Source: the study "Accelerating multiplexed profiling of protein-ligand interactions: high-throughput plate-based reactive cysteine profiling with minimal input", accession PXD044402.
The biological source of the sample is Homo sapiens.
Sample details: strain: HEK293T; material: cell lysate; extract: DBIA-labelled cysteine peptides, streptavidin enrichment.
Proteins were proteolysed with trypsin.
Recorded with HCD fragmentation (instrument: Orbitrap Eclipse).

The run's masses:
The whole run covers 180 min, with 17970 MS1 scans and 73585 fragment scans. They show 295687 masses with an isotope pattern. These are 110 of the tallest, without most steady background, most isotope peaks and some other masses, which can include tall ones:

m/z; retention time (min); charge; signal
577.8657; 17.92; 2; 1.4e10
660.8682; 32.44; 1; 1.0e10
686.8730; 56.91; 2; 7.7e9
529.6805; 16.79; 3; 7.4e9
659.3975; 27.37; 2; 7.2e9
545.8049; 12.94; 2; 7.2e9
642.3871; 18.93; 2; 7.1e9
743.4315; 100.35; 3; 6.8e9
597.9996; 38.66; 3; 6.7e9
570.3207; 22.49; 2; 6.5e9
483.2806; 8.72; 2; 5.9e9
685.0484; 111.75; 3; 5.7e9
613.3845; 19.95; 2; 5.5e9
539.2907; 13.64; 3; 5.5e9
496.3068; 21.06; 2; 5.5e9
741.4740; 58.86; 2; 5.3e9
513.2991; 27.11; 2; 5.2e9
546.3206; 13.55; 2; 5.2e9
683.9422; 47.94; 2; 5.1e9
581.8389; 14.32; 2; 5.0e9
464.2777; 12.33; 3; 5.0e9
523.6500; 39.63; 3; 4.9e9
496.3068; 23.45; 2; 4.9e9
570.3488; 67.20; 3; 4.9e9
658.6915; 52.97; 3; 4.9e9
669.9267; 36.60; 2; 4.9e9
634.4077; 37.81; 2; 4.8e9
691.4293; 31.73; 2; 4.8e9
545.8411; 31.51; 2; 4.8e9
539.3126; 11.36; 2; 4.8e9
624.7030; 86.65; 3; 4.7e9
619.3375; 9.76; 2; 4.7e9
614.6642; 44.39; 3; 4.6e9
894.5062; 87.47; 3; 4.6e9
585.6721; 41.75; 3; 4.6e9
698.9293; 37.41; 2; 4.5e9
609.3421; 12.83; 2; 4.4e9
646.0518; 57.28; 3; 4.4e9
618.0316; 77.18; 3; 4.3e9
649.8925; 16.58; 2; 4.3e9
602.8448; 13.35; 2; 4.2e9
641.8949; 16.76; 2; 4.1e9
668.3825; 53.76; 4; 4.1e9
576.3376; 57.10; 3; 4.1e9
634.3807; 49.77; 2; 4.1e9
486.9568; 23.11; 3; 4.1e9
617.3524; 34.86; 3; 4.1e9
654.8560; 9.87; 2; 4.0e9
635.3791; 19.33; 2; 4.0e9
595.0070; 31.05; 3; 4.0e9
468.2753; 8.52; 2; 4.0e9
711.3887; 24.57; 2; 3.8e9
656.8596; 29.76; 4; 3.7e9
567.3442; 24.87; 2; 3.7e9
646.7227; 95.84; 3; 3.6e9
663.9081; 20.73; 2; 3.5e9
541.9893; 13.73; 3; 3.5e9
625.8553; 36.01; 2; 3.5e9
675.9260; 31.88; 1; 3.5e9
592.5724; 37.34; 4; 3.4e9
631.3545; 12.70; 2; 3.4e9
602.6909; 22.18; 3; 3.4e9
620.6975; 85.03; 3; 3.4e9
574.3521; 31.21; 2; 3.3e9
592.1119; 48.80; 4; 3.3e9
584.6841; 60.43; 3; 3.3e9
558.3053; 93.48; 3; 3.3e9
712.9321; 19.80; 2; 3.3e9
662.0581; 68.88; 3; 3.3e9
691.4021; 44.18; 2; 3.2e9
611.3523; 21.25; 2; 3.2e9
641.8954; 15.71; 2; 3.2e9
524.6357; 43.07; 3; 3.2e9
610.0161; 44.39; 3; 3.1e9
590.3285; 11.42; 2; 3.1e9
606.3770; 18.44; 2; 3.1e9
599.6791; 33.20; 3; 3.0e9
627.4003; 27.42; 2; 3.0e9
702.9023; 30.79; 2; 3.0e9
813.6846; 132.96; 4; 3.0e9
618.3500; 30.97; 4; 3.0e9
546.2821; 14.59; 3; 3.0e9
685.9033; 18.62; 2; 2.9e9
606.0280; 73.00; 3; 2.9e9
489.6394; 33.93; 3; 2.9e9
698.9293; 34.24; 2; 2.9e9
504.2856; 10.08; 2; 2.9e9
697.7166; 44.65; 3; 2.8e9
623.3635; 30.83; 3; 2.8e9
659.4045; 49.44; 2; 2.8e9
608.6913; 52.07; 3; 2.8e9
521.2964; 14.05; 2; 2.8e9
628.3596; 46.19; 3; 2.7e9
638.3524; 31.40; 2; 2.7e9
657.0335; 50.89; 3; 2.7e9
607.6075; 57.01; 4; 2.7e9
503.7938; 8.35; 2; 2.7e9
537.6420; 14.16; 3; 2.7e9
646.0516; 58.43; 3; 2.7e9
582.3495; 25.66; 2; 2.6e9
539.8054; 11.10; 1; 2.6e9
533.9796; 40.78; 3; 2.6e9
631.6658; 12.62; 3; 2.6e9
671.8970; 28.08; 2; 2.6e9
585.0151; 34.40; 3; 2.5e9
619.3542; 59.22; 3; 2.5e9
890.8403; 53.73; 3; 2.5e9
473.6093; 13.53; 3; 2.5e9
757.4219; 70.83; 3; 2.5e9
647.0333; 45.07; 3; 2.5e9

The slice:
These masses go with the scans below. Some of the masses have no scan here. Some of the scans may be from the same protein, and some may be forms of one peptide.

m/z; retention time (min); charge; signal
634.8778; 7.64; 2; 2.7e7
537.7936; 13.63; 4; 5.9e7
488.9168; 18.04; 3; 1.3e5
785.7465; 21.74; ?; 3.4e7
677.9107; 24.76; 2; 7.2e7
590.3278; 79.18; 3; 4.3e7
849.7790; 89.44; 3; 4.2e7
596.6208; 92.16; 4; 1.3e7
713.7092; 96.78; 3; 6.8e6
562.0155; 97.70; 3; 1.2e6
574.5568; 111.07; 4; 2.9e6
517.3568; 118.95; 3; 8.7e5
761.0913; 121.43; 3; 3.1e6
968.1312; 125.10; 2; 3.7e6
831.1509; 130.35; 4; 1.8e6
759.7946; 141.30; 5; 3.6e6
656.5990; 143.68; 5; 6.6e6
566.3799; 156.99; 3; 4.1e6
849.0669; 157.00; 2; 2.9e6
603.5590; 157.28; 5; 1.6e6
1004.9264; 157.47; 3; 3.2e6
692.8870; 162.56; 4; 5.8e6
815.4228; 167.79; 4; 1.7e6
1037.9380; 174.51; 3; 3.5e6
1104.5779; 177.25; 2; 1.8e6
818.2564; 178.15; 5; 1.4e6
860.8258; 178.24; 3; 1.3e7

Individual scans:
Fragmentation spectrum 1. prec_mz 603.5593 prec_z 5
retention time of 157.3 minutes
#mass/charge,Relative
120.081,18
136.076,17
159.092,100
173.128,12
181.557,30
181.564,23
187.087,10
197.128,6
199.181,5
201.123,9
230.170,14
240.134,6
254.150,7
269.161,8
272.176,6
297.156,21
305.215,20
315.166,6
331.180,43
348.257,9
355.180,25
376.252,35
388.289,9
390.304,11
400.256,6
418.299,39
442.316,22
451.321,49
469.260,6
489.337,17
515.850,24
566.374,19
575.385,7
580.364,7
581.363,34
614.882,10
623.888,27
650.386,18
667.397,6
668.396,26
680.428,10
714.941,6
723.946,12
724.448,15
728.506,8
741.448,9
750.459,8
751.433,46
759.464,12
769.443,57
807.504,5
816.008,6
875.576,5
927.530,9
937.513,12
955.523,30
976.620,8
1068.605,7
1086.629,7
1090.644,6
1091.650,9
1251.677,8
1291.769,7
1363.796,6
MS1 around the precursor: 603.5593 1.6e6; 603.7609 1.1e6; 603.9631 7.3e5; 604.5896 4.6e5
Top candidate: [+304.2071]-LYSTWIGGSILASLDTFK[+304.2071]K[+304.2071] with an M+1 precursor (prob. 0.99)
Source protein: Beta-centractin (ACTR1B, P42025) (or a close relative)
Assignments: immonium W = 159.09 | b(4) = 769.44 | y(1) = 451.32 | b(4)-H2O = 751.43 | b(1) = 418.30 | b(2) = 581.36 | b(5) = 955.52 | y(5) 2+ = 623.89 | b(3) = 668.40 | y(3) 2+ = 515.85 | y(2) 2+ = 442.32 | tag ion = 305.22 | y(4) 2+ = 566.37 | b(3)-H2O = 650.39 | immonium F = 120.08 | immonium Y = 136.08 | y(7) 2+ M+1 = 724.45 | y(7) 2+ = 723.95 | b(5)-H2O = 937.51 | int. SI-CO = 173.13 | y(8) 2+ = 759.46 | a(1) = 390.30 | y(6) 2+ = 680.43 | y(5)-H2O 2+ = 614.88 | a(4) = 741.45 | int. SI = 201.12 | a(5) = 927.53 | y(8)-H2O 2+ = 750.46 | b(9)-H2O = 1251.68 | b(6) = 1068.61 | int. IGGS = 315.17 | y(7)-H2O 2+ = 714.94 | y(9) 2+ = 816.01

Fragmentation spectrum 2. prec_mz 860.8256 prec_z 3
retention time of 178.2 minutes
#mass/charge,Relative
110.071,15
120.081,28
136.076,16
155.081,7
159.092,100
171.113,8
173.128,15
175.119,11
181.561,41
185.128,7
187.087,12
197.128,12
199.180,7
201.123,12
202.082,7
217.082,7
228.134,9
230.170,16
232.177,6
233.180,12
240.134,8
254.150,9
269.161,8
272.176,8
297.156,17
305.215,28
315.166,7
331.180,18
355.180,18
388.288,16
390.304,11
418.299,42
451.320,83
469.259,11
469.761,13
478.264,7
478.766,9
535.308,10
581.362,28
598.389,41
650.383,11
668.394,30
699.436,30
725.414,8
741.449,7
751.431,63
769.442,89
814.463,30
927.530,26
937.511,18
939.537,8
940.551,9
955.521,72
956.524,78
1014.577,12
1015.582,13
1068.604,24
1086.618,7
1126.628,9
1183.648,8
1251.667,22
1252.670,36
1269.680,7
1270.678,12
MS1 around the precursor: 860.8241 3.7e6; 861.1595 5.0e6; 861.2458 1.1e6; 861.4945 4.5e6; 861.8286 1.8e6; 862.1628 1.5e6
Top candidate: [+304.2071]-LYSTWIGGSILASLDTFK[+304.2071] (prob. 0.99)
Source protein: Beta-centractin (ACTR1B, P42025) (or a close relative)
Assignments: immonium W = 159.09 | b(4) = 769.44 | y(1) = 451.32 | b(5) M+1 = 956.52 | b(5) = 955.52 | b(4)-H2O = 751.43 | b(1) = 418.30 | y(2) = 598.39 | y(3) = 699.44 | y(4) = 814.46 | b(3) = 668.39 | b(2) = 581.36 | tag ion = 305.22 | immonium F = 120.08 | a(5) = 927.53 | b(6) = 1068.60 | b(9)-H2O = 1251.67 | b(5)-H2O = 937.51 | immonium Y = 136.08 | int. SI-CO = 173.13 | y(6) M+1 = 1015.58 | int. SI = 201.12 | y(6) = 1014.58 | a(1) = 390.30 | b(3)-H2O = 650.38 | int. IGG = 228.13 | int. IG = 171.11 | int. GGS = 202.08 | b(9) = 1269.68 | int. IGGS = 315.17 | a(4) = 741.45 | int. LA = 185.13 | int. DT = 217.08

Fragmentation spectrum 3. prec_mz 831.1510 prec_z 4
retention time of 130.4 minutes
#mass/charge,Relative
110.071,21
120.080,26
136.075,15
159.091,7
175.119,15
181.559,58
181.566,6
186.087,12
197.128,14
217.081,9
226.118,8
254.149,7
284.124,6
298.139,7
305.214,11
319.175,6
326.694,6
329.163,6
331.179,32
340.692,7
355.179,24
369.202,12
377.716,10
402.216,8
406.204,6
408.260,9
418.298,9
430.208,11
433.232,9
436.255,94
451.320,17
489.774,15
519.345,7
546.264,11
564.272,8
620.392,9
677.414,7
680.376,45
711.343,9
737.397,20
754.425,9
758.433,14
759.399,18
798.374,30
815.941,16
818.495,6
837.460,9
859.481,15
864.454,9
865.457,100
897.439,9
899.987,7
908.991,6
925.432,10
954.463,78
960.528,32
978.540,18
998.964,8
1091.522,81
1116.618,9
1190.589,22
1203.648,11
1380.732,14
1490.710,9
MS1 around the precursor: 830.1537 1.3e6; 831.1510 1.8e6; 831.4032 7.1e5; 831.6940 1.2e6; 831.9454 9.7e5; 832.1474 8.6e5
Top candidate: [+304.2071]-MPFGQLMSEFGGSGTGGWVHGVSFSASGSR (prob. 0.99)
Source protein: Actin-related protein 2/3 complex subunit 1A (ARPC1A, Q92747)
Assignments: b(5) = 865.46 | b(1) = 436.26 | y(11) = 1091.52 | y(10) = 954.46 | b(3) = 680.38 | b(6)-H2O = 960.53 | y(8) = 798.37 | immonium F = 120.08 | y(12) = 1190.59 | immonium H = 110.07 | b(4) = 737.40 | b(6) = 978.54 | y(1) = 175.12 | int. GQ = 186.09 | tag ion = 305.21 | int. PFGQ = 430.21 | y(11) 2+ = 546.26 | y(20) 2+ = 925.43 | a(5) = 837.46 | y(9) = 897.44 | y(15) = 1490.71 | int. SE = 217.08 | a(1) = 408.26 | y(7) = 711.34 | y(21) 2+ = 998.96 | y(6) = 564.27 | immonium W = 159.09 | y(3) = 319.18 | y(4) = 406.20

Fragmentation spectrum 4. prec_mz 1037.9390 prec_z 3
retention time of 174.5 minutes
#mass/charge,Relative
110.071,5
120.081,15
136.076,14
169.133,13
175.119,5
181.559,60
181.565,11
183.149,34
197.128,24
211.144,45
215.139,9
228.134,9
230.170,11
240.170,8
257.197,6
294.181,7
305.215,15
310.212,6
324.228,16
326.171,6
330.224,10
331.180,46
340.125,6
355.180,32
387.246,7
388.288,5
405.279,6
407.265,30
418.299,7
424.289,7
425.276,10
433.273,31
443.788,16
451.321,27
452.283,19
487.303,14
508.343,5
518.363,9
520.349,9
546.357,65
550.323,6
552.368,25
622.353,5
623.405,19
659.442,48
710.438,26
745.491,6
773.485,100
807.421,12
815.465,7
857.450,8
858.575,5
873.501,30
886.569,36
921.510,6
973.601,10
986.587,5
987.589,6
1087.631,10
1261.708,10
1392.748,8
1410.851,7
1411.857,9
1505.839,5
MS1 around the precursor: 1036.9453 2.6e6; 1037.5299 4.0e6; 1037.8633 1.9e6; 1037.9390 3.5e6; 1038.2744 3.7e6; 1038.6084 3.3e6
Top candidate: [+304.2071]-GAILNISSGSGMLPVPLLTIYSATK[+304.2071] (prob. 0.99)
Source protein: Very-long-chain 3-oxoacyl-CoA reductase (HSD17B12, Q53GQ0)
Assignments: b(5) = 773.49 | b(3) = 546.36 | b(4) = 659.44 | int. LP = 211.14 | b(6) = 886.57 | int. LP-CO = 183.15 | b(2) = 433.27 | int. LPVP = 407.27 | y(5) = 873.50 | y(1) = 451.32 | y(4) = 710.44 | y(2) = 552.37 | int. PV = 197.13 | y(3) = 623.41 | int. PLL = 324.23 | tag ion = 305.22 | immonium Y = 136.08 | int. PV-CO = 169.13 | b(7) = 973.60 | int. PLLT = 425.28 | y(7) = 1087.63 | b(11) = 1261.71 | y(10) M+1 = 1411.86 | int. LN = 228.13 | a(3) = 518.36 | int. PVPLL = 520.35 | int. LT = 215.14 | b(12) = 1392.75 | int. PVP = 294.18 | y(10) = 1410.85 | int. LPV = 310.21 | a(5) = 745.49 | a(2) = 405.28 | y(6) M+1 = 987.59 | a(6) = 858.58 | b(13) = 1505.84 | y(6) = 986.59

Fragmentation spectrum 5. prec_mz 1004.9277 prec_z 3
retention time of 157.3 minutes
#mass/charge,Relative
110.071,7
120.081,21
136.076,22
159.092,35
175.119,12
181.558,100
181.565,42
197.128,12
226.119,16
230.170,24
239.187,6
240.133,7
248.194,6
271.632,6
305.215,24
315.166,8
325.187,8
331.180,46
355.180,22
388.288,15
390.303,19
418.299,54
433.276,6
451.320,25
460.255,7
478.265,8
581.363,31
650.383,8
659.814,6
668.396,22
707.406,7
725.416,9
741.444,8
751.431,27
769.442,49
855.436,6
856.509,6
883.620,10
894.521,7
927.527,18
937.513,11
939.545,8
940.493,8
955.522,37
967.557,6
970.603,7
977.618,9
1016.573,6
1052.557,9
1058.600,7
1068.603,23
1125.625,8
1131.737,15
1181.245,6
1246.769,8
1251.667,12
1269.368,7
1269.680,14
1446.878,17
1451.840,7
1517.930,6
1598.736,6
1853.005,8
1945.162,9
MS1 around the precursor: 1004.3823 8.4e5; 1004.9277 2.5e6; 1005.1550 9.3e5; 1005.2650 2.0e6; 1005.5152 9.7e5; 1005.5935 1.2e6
Relative to scan 2, this peptide measures about 432.31 Da heavier. Recurring here: that scan's b(1), b(2), b(3), b(4), b(5), b(6), b(9) and y(1). Moved by the same mass: that scan's y(3) to 1131.74 (y(4) here), y(4) to 1246.77 (y(5) here), y(6) to 1446.88 (y(7) here).
Top candidate: [+304.2071]-LYSTWIGGSILASLDTFK[+304.2071]K[+304.2071] (prob. 0.99)
Source protein: Beta-centractin (ACTR1B, P42025) (or a close relative)
Assignments: b(1) = 418.30 | b(4) = 769.44 | b(5) = 955.52 | immonium W = 159.09 | b(2) = 581.36 | b(4)-H2O = 751.43 | y(1) = 451.32 | tag ion = 305.22 | b(6) = 1068.60 | b(3) = 668.40 | immonium Y = 136.08 | immonium F = 120.08 | a(1) = 390.30 | a(5) = 927.53 | y(7) = 1446.88 | y(4) = 1131.74 | b(9) = 1269.68 | b(9)-H2O = 1251.67 | b(5)-H2O = 937.51 | y(2) = 883.62 | y(13) = 1945.16 | b(3)-H2O = 650.38 | int. IGGS = 315.17 | a(4) = 741.44 | b(7) = 1125.63 | y(5) = 1246.77 | y(8) = 1517.93

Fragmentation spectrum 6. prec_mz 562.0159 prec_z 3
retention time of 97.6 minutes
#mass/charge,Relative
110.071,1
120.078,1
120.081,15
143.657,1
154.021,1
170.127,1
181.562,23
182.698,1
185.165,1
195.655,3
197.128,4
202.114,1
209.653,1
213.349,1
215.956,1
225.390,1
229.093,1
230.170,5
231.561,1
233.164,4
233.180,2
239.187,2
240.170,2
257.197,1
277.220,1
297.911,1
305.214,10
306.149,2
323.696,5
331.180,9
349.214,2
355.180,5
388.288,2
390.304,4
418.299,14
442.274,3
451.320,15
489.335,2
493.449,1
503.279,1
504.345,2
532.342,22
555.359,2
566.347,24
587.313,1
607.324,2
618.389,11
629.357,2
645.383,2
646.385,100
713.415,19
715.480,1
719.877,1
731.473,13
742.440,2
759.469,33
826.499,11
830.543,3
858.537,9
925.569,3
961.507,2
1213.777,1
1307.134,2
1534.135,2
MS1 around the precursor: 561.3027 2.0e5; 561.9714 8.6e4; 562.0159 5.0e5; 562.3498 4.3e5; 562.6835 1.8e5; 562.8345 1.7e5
Top candidate: [+304.2071]-LNNLVLFDK[+304.2071] (prob. 0.99)
Source protein: Small ribosomal subunit protein eS25 (RPS25, P62851)
Assignments: b(3) = 646.39 | b(4) = 759.47 | y(2) = 566.35 | b(2) = 532.34 | y(3) = 713.42 | immonium F = 120.08 | y(1) = 451.32 | b(1) = 418.30 | a(4) = 731.47 | a(3) = 618.39 | y(4) = 826.50 | tag ion = 305.21 | b(5) = 858.54 | a(1) = 390.30 | a(5) = 830.54 | y(5) = 925.57 | b(3)-NH3 = 629.36 | b(4)-NH3 = 742.44 | a(2) = 504.35 | int. NN = 229.09

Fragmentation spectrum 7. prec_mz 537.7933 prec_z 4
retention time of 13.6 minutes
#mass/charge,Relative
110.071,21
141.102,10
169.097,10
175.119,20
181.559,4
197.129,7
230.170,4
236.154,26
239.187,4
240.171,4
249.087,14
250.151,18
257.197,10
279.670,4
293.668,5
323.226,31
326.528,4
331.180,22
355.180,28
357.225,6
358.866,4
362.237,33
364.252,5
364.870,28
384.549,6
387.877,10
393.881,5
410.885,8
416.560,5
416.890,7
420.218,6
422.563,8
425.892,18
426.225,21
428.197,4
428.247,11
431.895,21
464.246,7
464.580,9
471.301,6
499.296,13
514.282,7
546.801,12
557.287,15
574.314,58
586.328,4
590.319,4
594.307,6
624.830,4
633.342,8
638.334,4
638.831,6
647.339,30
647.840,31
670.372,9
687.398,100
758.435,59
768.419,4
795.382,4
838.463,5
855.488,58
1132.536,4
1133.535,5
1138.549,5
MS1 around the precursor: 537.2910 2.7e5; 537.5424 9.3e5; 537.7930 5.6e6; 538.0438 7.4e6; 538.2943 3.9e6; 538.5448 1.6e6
Top candidate: [+304.2071]-GHSLGTASGNPHLDPRAR with an M+1 precursor (prob. 0.40)
Source protein: Deubiquitinating protein VCPIP1 (VCPIP1, Q96JH7), if the peptide is right
Assignments: b(1) = 362.24 | immonium H = 110.07 | y(1) = 175.12 | b(2) 2+ = 250.15 | b(2) = 499.30 | y(13) 3+ = 464.58 | a(2) = 471.30 | b(3) 2+ = 293.67 | b(3) = 586.33

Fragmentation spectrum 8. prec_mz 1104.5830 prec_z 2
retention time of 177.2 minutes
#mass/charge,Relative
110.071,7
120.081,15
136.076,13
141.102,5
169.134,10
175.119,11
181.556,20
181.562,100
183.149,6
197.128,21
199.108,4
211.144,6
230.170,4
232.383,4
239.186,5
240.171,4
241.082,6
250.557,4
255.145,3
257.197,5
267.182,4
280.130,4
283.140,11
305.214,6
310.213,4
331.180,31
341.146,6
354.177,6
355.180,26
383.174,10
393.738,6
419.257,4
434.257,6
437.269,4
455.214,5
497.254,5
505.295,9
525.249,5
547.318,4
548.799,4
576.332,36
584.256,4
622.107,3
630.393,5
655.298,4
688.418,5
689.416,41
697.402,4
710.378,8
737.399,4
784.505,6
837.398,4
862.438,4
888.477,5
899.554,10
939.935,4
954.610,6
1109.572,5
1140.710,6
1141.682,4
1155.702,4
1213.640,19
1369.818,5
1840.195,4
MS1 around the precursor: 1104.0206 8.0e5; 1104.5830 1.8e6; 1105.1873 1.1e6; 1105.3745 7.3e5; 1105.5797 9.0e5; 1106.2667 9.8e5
Top candidate: no reliable match

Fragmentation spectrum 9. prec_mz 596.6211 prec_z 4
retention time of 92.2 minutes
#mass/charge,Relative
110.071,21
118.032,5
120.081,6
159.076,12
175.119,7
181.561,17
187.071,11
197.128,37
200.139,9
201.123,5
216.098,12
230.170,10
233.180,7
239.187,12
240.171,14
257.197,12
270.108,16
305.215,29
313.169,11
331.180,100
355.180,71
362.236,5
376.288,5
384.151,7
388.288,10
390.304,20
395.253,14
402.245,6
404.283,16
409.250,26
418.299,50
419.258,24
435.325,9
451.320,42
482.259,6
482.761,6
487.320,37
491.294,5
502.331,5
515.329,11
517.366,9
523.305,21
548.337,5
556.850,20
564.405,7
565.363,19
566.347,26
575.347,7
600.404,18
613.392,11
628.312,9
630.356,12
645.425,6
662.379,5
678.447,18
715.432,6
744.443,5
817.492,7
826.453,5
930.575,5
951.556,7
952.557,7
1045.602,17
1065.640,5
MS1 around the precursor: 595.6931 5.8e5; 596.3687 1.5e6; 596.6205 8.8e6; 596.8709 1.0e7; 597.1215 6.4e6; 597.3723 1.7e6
Top candidate: [+304.2071]-GELVGGLDIVK[+304.2071]ELK[+304.2071] with an M+1 precursor (prob. 0.80)
Source protein: Glutaredoxin-3 (GLRX3, O76003), if the peptide is right
Assignments: y(1) = 451.32 | tag ion = 305.22 | b(8) = 1045.60 | y(2) = 564.41 | b(6) = 817.49 | b(7) = 930.58 | b(2) = 491.29 | b(1) = 362.24

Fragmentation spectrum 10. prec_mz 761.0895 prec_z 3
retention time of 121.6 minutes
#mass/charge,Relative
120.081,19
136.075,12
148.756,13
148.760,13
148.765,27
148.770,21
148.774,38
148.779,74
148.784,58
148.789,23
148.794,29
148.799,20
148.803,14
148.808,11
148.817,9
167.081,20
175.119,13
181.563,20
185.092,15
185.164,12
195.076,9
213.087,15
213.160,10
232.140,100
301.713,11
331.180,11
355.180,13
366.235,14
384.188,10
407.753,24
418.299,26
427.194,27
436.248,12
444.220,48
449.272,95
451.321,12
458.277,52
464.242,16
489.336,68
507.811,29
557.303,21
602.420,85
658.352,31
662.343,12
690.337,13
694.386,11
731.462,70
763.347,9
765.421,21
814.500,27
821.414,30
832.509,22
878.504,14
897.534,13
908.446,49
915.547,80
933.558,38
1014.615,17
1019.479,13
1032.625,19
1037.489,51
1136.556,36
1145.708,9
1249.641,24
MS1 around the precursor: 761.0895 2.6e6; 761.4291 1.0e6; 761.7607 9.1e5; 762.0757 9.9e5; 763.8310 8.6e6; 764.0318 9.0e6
Top candidate: [+304.2071]-LALETTVLVESYTLPDGR (prob. 0.90)
Source protein: Actin-related protein 2 (ACTR2, P61160)
Assignments: y(2) = 232.14 | b(3) = 602.42 | b(6)-H2O = 915.55 | b(4) = 731.46 | b(2) = 489.34 | y(9) = 1037.49 | y(8) = 908.45 | y(4) = 444.22 | b(6) = 933.56 | y(10) = 1136.56 | y(6) = 658.35 | y(7) = 821.41 | y(4)-NH3 = 427.19 | b(5)-H2O = 814.50 | b(1) = 418.30 | y(11) = 1249.64 | b(5) = 832.51 | y(5) = 557.30 | b(7) = 1032.63 | b(7)-H2O = 1014.62 | int. PD-CO = 185.09 | int. PD = 213.09 | y(9)-H2O = 1019.48 | y(1) = 175.12 | int. VL-CO = 185.16 | immonium Y = 136.08 | int. VL = 213.16 | b(8) = 1145.71

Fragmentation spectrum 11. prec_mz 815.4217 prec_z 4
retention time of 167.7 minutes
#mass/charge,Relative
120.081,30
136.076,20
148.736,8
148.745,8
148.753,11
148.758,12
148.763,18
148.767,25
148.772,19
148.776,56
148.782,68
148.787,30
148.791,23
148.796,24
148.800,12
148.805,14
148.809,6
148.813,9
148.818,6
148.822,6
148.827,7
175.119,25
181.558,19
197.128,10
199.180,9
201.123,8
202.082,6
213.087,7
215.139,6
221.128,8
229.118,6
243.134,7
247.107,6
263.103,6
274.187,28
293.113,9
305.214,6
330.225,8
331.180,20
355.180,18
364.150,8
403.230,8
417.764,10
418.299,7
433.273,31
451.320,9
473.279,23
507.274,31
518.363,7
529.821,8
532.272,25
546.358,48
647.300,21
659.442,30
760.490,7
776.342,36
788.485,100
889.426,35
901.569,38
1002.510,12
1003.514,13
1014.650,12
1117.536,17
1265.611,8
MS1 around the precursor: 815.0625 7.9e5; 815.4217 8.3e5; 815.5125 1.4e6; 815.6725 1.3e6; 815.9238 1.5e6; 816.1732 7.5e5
Top candidate: [+304.2071]-QILEILNSTGVEYETFDILEDEEVR (prob. 0.99)
Source protein: Glutaredoxin-3 (GLRX3, O76003)
Assignments: b(4) = 788.49 | b(2) = 546.36 | b(5) = 901.57 | y(6) = 776.34 | y(7) = 889.43 | b(1) = 433.27 | immonium F = 120.08 | b(3) = 659.44 | y(2) = 274.19 | y(4) = 532.27 | y(1) = 175.12 | y(5) = 647.30 | immonium Y = 136.08 | y(9) = 1117.54 | y(8) M+1 = 1003.51 | b(6) = 1014.65 | y(8) = 1002.51 | int. EY = 293.11 | int. VE-CO = 201.12 | y(3) = 403.23 | int. TFD = 364.15 | a(4) = 760.49 | a(2) = 518.36 | int. LE = 243.13 | int. LE-CO = 215.14 | int. NS = 202.08 | int. VE = 229.12 | tag ion = 305.21 | int. FD = 263.10

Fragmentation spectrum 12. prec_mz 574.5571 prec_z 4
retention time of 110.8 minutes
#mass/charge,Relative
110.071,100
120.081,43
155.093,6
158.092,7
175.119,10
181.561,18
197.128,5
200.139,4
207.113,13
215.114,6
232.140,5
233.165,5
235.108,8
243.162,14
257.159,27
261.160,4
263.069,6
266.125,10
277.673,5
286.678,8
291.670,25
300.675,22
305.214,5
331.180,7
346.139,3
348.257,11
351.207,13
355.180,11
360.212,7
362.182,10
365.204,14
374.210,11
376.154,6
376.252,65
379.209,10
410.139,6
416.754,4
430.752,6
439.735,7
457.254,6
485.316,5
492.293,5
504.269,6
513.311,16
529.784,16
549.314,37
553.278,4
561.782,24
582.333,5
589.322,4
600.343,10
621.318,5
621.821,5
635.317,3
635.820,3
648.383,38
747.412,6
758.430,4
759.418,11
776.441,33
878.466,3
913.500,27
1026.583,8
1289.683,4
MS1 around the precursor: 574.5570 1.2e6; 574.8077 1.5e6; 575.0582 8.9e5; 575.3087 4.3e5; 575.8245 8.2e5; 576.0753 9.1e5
Top candidate: [+304.2071]-AHSFLM[+15.9949]DFIHQVGLFGR (prob. 0.99)
Source protein: Nuclear pore complex protein Nup133 (NUP133, Q8WUM0)
Assignments: immonium H = 110.07 | b(1) = 376.25 | immonium F = 120.08 | y(6) = 648.38 | y(5) = 549.31 | y(7) = 776.44 | y(8) = 913.50 | b(2) 2+ = 257.16 | b(3)-H2O 2+ = 291.67 | b(7) 2+ = 561.78 | b(3) 2+ = 300.68 | b(2) = 513.31 | b(4)-H2O 2+ = 365.20 | int. SF-CO = 207.11 | y(7)-NH3 = 759.42 | a(1) = 348.26 | b(4) 2+ = 374.21 | y(1) = 175.12 | b(3) = 600.34 | y(3) = 379.21 | int. HQ = 266.13 | y(3)-NH3 = 362.18 | int. SF = 235.11 | y(9) = 1026.58 | y(1)-NH3 = 158.09 | b(4) = 747.41 | b(5) 2+ = 430.75 | int. M[+15.9949]DF = 410.14 | int. M[+15.9949]D = 263.07 | y(2)-NH3 = 215.11 | int. LM[+15.9949]D = 376.15 | b(6) 2+ = 504.27 | y(8) 2+ = 457.25 | y(4) = 492.29 | int. FL-CO = 233.17 | tag ion = 305.21 | y(2) = 232.14 | a(2) = 485.32 | b(3)-H2O = 582.33 | int. FL = 261.16 | b(8) 2+ M+1 = 635.82 | b(8) 2+ = 635.32

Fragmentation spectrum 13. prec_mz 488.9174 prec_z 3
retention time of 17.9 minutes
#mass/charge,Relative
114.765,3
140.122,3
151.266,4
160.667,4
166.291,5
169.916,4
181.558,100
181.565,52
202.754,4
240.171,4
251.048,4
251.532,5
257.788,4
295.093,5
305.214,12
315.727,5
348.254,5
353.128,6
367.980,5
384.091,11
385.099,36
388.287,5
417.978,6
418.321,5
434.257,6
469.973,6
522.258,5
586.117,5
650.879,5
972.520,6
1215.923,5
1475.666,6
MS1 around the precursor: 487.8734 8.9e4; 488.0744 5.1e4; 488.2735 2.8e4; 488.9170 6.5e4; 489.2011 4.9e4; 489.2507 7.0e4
Top candidate: none found

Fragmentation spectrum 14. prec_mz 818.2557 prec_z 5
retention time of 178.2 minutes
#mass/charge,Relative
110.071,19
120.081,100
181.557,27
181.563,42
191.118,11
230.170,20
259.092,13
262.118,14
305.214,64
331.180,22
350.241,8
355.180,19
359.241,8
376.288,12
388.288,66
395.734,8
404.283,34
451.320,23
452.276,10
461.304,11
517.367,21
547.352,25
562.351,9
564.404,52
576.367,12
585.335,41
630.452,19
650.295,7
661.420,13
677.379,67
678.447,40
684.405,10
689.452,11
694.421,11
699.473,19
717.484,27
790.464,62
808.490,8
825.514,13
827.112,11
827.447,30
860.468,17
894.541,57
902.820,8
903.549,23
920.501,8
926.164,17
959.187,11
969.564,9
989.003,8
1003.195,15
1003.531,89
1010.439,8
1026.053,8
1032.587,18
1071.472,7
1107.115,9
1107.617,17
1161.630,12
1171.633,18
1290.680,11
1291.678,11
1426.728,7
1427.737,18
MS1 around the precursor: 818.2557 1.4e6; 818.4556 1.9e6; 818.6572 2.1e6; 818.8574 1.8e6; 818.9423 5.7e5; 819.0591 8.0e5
Top candidate: [+304.2071]-VGTDLLEEEITK[+304.2071]FEEHVQSVDIAAFNK[+304.2071]I (prob. 0.99)
Source protein: Elongation factor 1-delta (EEF1D, P29692)
Assignments: immonium F = 120.08 | b(4) = 677.38 | tag ion = 305.21 | b(5) = 790.46 | y(2) = 564.40 | y(3) = 678.45 | b(1) = 404.28 | b(16) 3+ M+1 = 827.45 | b(6) = 903.55 | immonium H = 110.07 | b(15) 2+ = 1171.63 | b(7) = 1032.59 | b(14) 2+ M+1 = 1107.62 | b(21) 3+ = 1003.20 | y(4) = 825.51 | y(3)-NH3 = 661.42 | a(1) = 376.29 | b(8) = 1161.63 | b(16) 3+ = 827.11 | b(2) = 461.30 | b(9) M+1 = 1291.68 | int. FNK[+304.2071] = 694.42 | b(9) = 1290.68 | b(14) 2+ = 1107.12 | b(3) = 562.35 | y(4)-NH3 = 808.49 | b(18) 3+ = 902.82

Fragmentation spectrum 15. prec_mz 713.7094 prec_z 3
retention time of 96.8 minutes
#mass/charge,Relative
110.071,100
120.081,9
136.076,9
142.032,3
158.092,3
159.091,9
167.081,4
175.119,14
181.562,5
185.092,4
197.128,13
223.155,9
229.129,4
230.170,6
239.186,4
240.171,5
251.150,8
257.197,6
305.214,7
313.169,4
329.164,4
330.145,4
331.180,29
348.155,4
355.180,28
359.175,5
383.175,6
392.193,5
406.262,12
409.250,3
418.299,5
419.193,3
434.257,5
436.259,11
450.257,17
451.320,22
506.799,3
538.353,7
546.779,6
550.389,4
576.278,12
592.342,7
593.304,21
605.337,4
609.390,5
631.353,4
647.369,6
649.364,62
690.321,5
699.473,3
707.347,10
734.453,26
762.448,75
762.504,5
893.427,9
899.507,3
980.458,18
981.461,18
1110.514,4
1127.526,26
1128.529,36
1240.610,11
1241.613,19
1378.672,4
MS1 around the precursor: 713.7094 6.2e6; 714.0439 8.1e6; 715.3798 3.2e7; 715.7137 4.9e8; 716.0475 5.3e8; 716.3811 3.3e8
Top candidate: [+304.2071]-TWGLHLFSWNPSYAR (prob. 0.99)
Source protein: Lactadherin (MFGE8, Q08431)
Assignments: immonium H = 110.07 | b(4) = 762.45 | b(3) = 649.36 | a(4) = 734.45 | y(9) = 1127.53 | y(5) = 593.30 | y(8) M+1 = 981.46 | y(8) = 980.46 | b(5) 2+ = 450.26 | y(1) = 175.12 | b(1) = 406.26 | y(5)-NH3 = 576.28 | y(10) = 1240.61 | y(6) = 707.35 | immonium F = 120.08 | immonium W = 159.09 | int. LH-CO = 223.16 | immonium Y = 136.08 | y(7) = 893.43 | int. LH = 251.15 | tag ion = 305.21 | b(2) = 592.34 | y(6)-NH3 = 690.32 | y(3)-NH3 = 392.19 | int. PSY = 348.16 | int. PS = 185.09 | int. PS-H2O = 167.08 | b(3)-H2O = 631.35 | int. PSY-H2O = 330.15 | y(2)-NH3 = 229.13 | int. PSYA = 419.19 | b(5) = 899.51 | b(6) 2+ = 506.80 | y(1)-NH3 = 158.09

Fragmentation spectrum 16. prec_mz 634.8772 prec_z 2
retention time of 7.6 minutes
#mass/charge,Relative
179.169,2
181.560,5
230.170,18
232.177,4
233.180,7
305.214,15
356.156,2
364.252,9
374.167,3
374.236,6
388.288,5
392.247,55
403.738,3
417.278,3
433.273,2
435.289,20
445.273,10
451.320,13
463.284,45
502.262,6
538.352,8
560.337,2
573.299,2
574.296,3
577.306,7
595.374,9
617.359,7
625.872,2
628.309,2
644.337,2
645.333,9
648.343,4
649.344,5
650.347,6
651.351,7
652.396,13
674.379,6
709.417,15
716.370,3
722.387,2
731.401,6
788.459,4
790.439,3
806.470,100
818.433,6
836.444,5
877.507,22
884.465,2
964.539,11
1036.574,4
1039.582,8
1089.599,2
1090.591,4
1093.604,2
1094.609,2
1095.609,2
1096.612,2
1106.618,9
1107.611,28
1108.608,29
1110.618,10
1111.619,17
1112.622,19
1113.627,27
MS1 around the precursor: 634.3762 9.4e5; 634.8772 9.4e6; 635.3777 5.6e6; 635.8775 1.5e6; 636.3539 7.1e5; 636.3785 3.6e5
Top candidate: [+304.2071]-SAPGGGSK[+304.2071] (prob. 0.99)
Source protein: Nucleophosmin (NPM1, P06748)
Assignments: y(6) = 806.47 | b(1) = 392.25 | b(2) = 463.28 | y(7) = 877.51 | a(2) = 435.29 | tag ion = 305.21 | y(5) = 709.42 | y(1) = 451.32 | y(4) = 652.40 | b(2)-H2O = 445.27 | y(3) = 595.37 | a(1) = 364.25 | y(2) = 538.35 | b(4) = 617.36 | b(6) = 731.40 | b(5) = 674.38 | b(7) = 818.43 | y(6)-H2O = 788.46 | a(7) = 790.44 | y(6) 2+ = 403.74 | int. PGGGS = 356.16 | b(3) = 560.34 | precursor-H2O 2+ = 625.87

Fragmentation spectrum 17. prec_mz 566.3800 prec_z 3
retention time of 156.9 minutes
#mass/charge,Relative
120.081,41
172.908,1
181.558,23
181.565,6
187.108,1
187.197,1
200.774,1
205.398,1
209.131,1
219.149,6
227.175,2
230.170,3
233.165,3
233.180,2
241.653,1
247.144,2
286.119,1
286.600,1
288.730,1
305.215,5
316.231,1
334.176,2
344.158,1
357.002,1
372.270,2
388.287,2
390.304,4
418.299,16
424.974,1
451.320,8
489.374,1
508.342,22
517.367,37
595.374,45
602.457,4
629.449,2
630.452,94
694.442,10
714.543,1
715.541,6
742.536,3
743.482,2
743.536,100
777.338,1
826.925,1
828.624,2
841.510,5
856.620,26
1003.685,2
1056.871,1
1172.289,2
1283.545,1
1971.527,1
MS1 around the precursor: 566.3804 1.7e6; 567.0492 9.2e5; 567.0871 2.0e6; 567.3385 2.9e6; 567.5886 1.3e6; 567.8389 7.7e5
Top candidate: [+304.2071]-IVLLIFVSGK[+304.2071] (prob. 0.99)
Source protein: TATA-box-binding protein (TBP, P20226) (or a close relative)
Assignments: b(4) = 743.54 | b(3) = 630.45 | y(3) = 595.37 | immonium F = 120.08 | b(2) = 517.37 | b(5) = 856.62 | y(2) = 508.34 | b(1) = 418.30 | y(4) = 694.44 | y(1) = 451.32 | int. FV-CO = 219.15 | a(4) = 715.54 | tag ion = 305.22 | y(5) = 841.51 | a(3) = 602.46 | a(1) = 390.30 | a(5) = 828.62 | int. LL = 227.18 | int. FV = 247.14 | int. FVS = 334.18 | b(6) = 1003.69 | int. VS = 187.11 | a(2) = 489.37

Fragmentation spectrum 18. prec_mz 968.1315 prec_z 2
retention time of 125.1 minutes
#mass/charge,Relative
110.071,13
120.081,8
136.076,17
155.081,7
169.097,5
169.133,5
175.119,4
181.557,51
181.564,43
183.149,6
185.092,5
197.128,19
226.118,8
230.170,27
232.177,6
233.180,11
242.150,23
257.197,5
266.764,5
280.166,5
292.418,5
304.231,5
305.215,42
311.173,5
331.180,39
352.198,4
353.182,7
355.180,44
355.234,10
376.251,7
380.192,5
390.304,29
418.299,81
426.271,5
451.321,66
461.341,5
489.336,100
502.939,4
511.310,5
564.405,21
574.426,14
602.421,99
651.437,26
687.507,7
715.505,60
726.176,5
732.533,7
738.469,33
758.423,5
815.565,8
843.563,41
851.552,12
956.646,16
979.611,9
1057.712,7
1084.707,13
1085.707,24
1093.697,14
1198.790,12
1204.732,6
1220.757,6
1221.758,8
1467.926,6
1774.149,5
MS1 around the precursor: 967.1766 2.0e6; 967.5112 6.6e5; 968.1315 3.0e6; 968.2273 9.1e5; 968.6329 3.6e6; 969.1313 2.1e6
Top candidate: [+304.2071]-LALIQLQISSIK[+304.2071] (prob. 0.99)
Source protein: Omega-amidase NIT2 (NIT2, Q9NQR4)
Assignments: b(2) = 489.34 | b(3) = 602.42 | b(1) = 418.30 | y(1) = 451.32 | b(4) = 715.51 | tag ion = 305.22 | b(5) = 843.56 | y(4) = 738.47 | a(1) = 390.30 | y(3) = 651.44 | int. IQ = 242.15 | y(2) = 564.41 | b(6) = 956.65 | a(3) = 574.43 | b(7) = 1084.71 | y(5) = 851.55 | int. LIQ = 355.23 | y(6) = 979.61 | a(5) = 815.57 | y(8) M+1 = 1221.76 | a(4) = 687.51 | y(8) = 1220.76 | int. ALIQ = 426.27 | a(2) = 461.34

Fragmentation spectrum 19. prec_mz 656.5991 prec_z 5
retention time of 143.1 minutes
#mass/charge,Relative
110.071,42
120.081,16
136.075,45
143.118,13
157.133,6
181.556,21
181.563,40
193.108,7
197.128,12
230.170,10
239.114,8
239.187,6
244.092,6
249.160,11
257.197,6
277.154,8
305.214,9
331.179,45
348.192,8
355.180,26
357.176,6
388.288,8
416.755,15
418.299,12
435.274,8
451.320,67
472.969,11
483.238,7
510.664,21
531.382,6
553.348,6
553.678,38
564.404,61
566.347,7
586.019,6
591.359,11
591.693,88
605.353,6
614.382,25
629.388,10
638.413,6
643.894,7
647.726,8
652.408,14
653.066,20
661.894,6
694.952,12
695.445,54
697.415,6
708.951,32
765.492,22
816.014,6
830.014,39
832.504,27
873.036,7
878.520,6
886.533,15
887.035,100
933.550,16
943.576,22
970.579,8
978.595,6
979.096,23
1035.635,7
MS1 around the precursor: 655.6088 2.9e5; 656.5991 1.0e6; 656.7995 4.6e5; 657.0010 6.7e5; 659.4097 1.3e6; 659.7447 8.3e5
Top candidate: [+304.2071]-K[+304.2071]RPNQALLENIALYLTHMLK[+304.2071] (prob. 0.99)
Source protein: Cysteine--tRNA ligase, cytoplasmic (CARS1, P49589)
Assignments: b(10) 2+ = 887.04 | b(10) 3+ = 591.69 | y(1) = 451.32 | y(2) = 564.40 | y(3) = 695.45 | immonium Y = 136.08 | immonium H = 110.07 | b(9) 2+ = 830.01 | b(9) 3+ = 553.68 | b(7) 2+ = 708.95 | y(4) = 832.50 | b(12) 2+ = 979.10 | b(11) 2+ = 943.58 | b(8) 2+ = 765.49 | b(8) 3+ = 510.66 | b(12) 3+ = 653.07 | y(5) = 933.55 | y(4) 2+ = 416.76 | b(6) 2+ = 652.41 | b(7) 3+ = 472.97 | int. LY-CO = 249.16 | b(11) 3+ = 629.39 | tag ion = 305.21 | int. TH = 239.11 | b(12)-NH3 2+ = 970.58 | b(6) 3+ = 435.27 | int. LY = 277.15 | int. ALY = 348.19 | b(6)-NH3 2+ = 643.89 | b(13) 2+ = 1035.64 | int. LTHM = 483.24 | int. EN = 244.09 | y(7) 2+ = 605.35 | int. LEN = 357.18 | y(8) 2+ = 661.89 | b(10)-NH3 2+ = 878.52 | y(9) 2+ = 697.42

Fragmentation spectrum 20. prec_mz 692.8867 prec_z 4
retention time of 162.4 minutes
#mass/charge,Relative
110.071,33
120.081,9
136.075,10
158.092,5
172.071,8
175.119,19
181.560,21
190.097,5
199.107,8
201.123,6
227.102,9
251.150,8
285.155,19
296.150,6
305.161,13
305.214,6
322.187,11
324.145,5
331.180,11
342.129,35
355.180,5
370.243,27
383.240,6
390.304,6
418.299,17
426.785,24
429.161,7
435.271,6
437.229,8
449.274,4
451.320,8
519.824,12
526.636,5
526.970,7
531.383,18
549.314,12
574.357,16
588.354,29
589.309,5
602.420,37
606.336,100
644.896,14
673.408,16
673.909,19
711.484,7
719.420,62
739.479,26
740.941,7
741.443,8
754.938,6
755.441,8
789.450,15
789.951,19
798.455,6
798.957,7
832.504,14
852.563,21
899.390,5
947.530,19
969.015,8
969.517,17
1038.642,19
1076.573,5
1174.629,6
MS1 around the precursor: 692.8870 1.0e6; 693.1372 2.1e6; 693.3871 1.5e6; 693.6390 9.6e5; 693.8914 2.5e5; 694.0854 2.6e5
Top candidate: [+304.2071]-ILAHLWHLGYSPEDIIGNIFR (prob. 0.99)
Source protein: Replication factor C subunit 2 (RFC2, P35250)
Assignments: y(5) = 606.34 | y(6) = 719.42 | b(3) = 602.42 | int. PED = 342.13 | immonium H = 110.07 | b(7) 2+ = 588.35 | b(4) 2+ = 370.24 | b(4) = 739.48 | b(5) 2+ = 426.79 | b(5) = 852.56 | y(8) = 947.53 | b(6) = 1038.64 | y(1) = 175.12 | int. IGN = 285.16 | b(9) 2+ M+1 = 673.91 | b(11)-H2O 2+ M+1 = 789.95 | b(2) = 531.38 | b(14) 2+ M+1 = 969.52 | b(1) = 418.30 | b(9) 2+ = 673.41 | b(11)-H2O 2+ = 789.45 | y(7) = 832.50 | b(8) 2+ = 644.90 | y(2)-NH3 = 305.16 | b(6) 2+ = 519.82 | y(4) = 549.31 | y(2) = 322.19 | immonium Y = 136.08 | int. PE = 227.10 | immonium F = 120.08 | b(10) 2+ M+1 = 755.44 | int. HL = 251.15 | int. GN = 172.07 | int. HLW = 437.23 | b(14) 2+ = 969.02 | int. PE-CO = 199.11 | int. SPED = 429.16 | a(4) = 711.48 | b(11) 2+ M+1 = 798.96 | int. WH-CO = 296.15 | b(10) 2+ = 754.94 | tag ion = 305.21 | y(3) = 435.27 | b(11) 2+ = 798.46 | a(1) = 390.30 | y(9) = 1076.57 | y(1)-NH3 = 158.09 | int. WH = 324.15 | y(5)-NH3 = 589.31 | b(9) 3+ = 449.27

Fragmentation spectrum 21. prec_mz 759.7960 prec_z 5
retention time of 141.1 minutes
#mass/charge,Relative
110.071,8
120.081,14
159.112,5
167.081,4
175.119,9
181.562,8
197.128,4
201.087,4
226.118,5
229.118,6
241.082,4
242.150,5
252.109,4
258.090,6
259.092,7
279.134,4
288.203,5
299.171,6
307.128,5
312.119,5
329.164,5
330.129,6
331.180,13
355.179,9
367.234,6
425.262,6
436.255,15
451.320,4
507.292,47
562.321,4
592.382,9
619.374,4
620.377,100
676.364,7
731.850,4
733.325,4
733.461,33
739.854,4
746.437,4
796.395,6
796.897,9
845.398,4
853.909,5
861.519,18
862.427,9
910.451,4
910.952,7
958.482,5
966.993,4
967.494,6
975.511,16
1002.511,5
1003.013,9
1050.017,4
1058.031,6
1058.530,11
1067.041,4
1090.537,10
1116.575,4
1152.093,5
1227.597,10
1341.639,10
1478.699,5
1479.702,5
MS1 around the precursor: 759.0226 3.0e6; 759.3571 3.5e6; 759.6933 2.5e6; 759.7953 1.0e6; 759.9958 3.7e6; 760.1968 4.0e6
Top candidate: [+304.2071]-MALIQMGSVEEAVQALIDLHNHDLGENHHLR (prob. 0.99)
Source protein: Polypyrimidine tract-binding protein 1 (PTBP1, P26599)
Assignments: b(3) = 620.38 | b(2) = 507.29 | b(4) = 733.46 | b(5) = 861.52 | y(8) = 975.51 | b(1) = 436.26 | y(18)-NH3 2+ M+1 = 1058.53 | y(11) = 1341.64 | y(10) = 1227.60 | y(9) = 1090.54 | a(3) = 592.38 | y(1) = 175.12 | y(7) = 862.43 | y(17) 2+ M+1 = 1003.01 | y(13) 2+ M+1 = 796.90 | immonium H = 110.07 | int. EE = 259.09 | y(15) 2+ M+1 = 910.95 | y(5) = 676.36 | int. AVQ = 299.17 | y(18)-NH3 2+ = 1058.03 | int. VE = 229.12 | int. EEA = 330.13 | y(3) = 425.26 | y(13) 2+ = 796.40 | y(16) 2+ M+1 = 967.49 | int. IQ = 242.15 | y(12) M+1 = 1479.70 | y(8)-NH3 = 958.48 | int. EEA-H2O = 312.12 | y(14) 2+ = 853.91 | y(17) 2+ = 1002.51 | y(2) = 288.20 | y(12) = 1478.70 | y(15) 2+ = 910.45 | y(4) = 562.32 | y(7)-NH3 = 845.40 | int. EE-H2O = 241.08 | y(16) 2+ = 966.99 | int. HN = 252.11 | int. EA = 201.09 | y(12) 2+ = 739.85

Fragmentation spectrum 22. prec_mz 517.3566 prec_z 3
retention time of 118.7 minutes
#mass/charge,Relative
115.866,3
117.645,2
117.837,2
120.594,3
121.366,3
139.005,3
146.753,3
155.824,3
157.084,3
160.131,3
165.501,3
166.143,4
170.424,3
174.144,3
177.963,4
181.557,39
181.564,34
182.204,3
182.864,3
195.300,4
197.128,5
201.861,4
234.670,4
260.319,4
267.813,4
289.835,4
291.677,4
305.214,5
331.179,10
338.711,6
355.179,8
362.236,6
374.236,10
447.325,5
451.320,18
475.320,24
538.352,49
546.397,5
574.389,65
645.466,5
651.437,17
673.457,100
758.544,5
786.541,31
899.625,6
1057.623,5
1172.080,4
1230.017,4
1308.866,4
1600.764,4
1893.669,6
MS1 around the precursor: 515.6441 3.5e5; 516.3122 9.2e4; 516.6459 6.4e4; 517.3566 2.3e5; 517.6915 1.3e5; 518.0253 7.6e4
Top candidate: [+304.2071]-GLVVLLISK[+304.2071] (prob. 0.99)
Source protein: All trans-polyprenyl-diphosphate synthase PDSS2 (PDSS2, Q86YH6)
Assignments: b(4) = 673.46 | b(3) = 574.39 | y(2) = 538.35 | b(5) = 786.54 | b(2) = 475.32 | y(1) = 451.32 | y(3) = 651.44 | b(1) = 362.24 | b(6) = 899.63 | a(3) = 546.40 | tag ion = 305.21 | a(2) = 447.33 | a(5) = 758.54 | a(4) = 645.47

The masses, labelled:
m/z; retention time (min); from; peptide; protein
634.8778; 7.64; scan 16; [+304.2071]-SAPGGGSK[+304.2071]; NPM1
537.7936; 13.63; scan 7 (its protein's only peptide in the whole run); [+304.2071]-GHSLGTASGNPHLDPRAR with an M+1 precursor (only a guess); VCPIP1, if the peptide is right (rests on one peptide)
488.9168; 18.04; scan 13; no label; -
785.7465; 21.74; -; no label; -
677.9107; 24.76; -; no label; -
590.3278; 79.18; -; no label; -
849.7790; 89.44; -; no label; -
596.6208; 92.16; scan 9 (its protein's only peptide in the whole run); [+304.2071]-GELVGGLDIVK[+304.2071]ELK[+304.2071] with an M+1 precursor (uncertain); GLRX3, if the peptide is right (rests on one peptide)
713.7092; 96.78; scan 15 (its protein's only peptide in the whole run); [+304.2071]-TWGLHLFSWNPSYAR; MFGE8 (rests on one peptide)
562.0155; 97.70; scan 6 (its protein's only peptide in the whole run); [+304.2071]-LNNLVLFDK[+304.2071]; RPS25 (rests on one peptide)
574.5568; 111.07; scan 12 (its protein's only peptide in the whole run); [+304.2071]-AHSFLM[+15.9949]DFIHQVGLFGR; NUP133 (rests on one peptide)
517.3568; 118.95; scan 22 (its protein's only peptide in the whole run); [+304.2071]-GLVVLLISK[+304.2071]; PDSS2 (rests on one peptide)
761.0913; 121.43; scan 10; [+304.2071]-LALETTVLVESYTLPDGR; ACTR2
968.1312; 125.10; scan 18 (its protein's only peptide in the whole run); [+304.2071]-LALIQLQISSIK[+304.2071]; NIT2 (rests on one peptide)
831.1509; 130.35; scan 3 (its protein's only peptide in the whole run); [+304.2071]-MPFGQLMSEFGGSGTGGWVHGVSFSASGSR; ARPC1A (rests on one peptide)
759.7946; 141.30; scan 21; [+304.2071]-MALIQMGSVEEAVQALIDLHNHDLGENHHLR; PTBP1
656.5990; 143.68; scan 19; [+304.2071]-K[+304.2071]RPNQALLENIALYLTHMLK[+304.2071]; CARS1
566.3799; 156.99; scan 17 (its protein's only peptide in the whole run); [+304.2071]-IVLLIFVSGK[+304.2071]; TBP (or a close relative) (rests on one peptide)
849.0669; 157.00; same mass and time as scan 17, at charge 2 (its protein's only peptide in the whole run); [+304.2071]-IVLLIFVSGK[+304.2071]; TBP (or a close relative) (rests on one peptide)
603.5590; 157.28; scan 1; [+304.2071]-LYSTWIGGSILASLDTFK[+304.2071]K[+304.2071] with an M+1 precursor; ACTR1B (or a close relative)
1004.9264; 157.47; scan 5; [+304.2071]-LYSTWIGGSILASLDTFK[+304.2071]K[+304.2071]; ACTR1B (or a close relative)
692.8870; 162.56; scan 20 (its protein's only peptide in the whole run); [+304.2071]-ILAHLWHLGYSPEDIIGNIFR; RFC2 (rests on one peptide)
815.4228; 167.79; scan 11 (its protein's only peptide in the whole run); [+304.2071]-QILEILNSTGVEYETFDILEDEEVR; GLRX3 (rests on one peptide)
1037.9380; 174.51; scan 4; [+304.2071]-GAILNISSGSGMLPVPLLTIYSATK[+304.2071]; HSD17B12
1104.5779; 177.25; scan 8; no label; -
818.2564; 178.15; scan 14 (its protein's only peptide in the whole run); [+304.2071]-VGTDLLEEEITK[+304.2071]FEEHVQSVDIAAFNK[+304.2071]I; EEF1D (rests on one peptide)
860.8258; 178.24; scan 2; [+304.2071]-LYSTWIGGSILASLDTFK[+304.2071]; ACTR1B (or a close relative)

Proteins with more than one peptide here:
- Scans 1, 2 and 5: 2 peptides of Beta-centractin (ACTR1B, P42025). These scans cover residues 337-355 of its 376 residues. Each could also come from a close relative.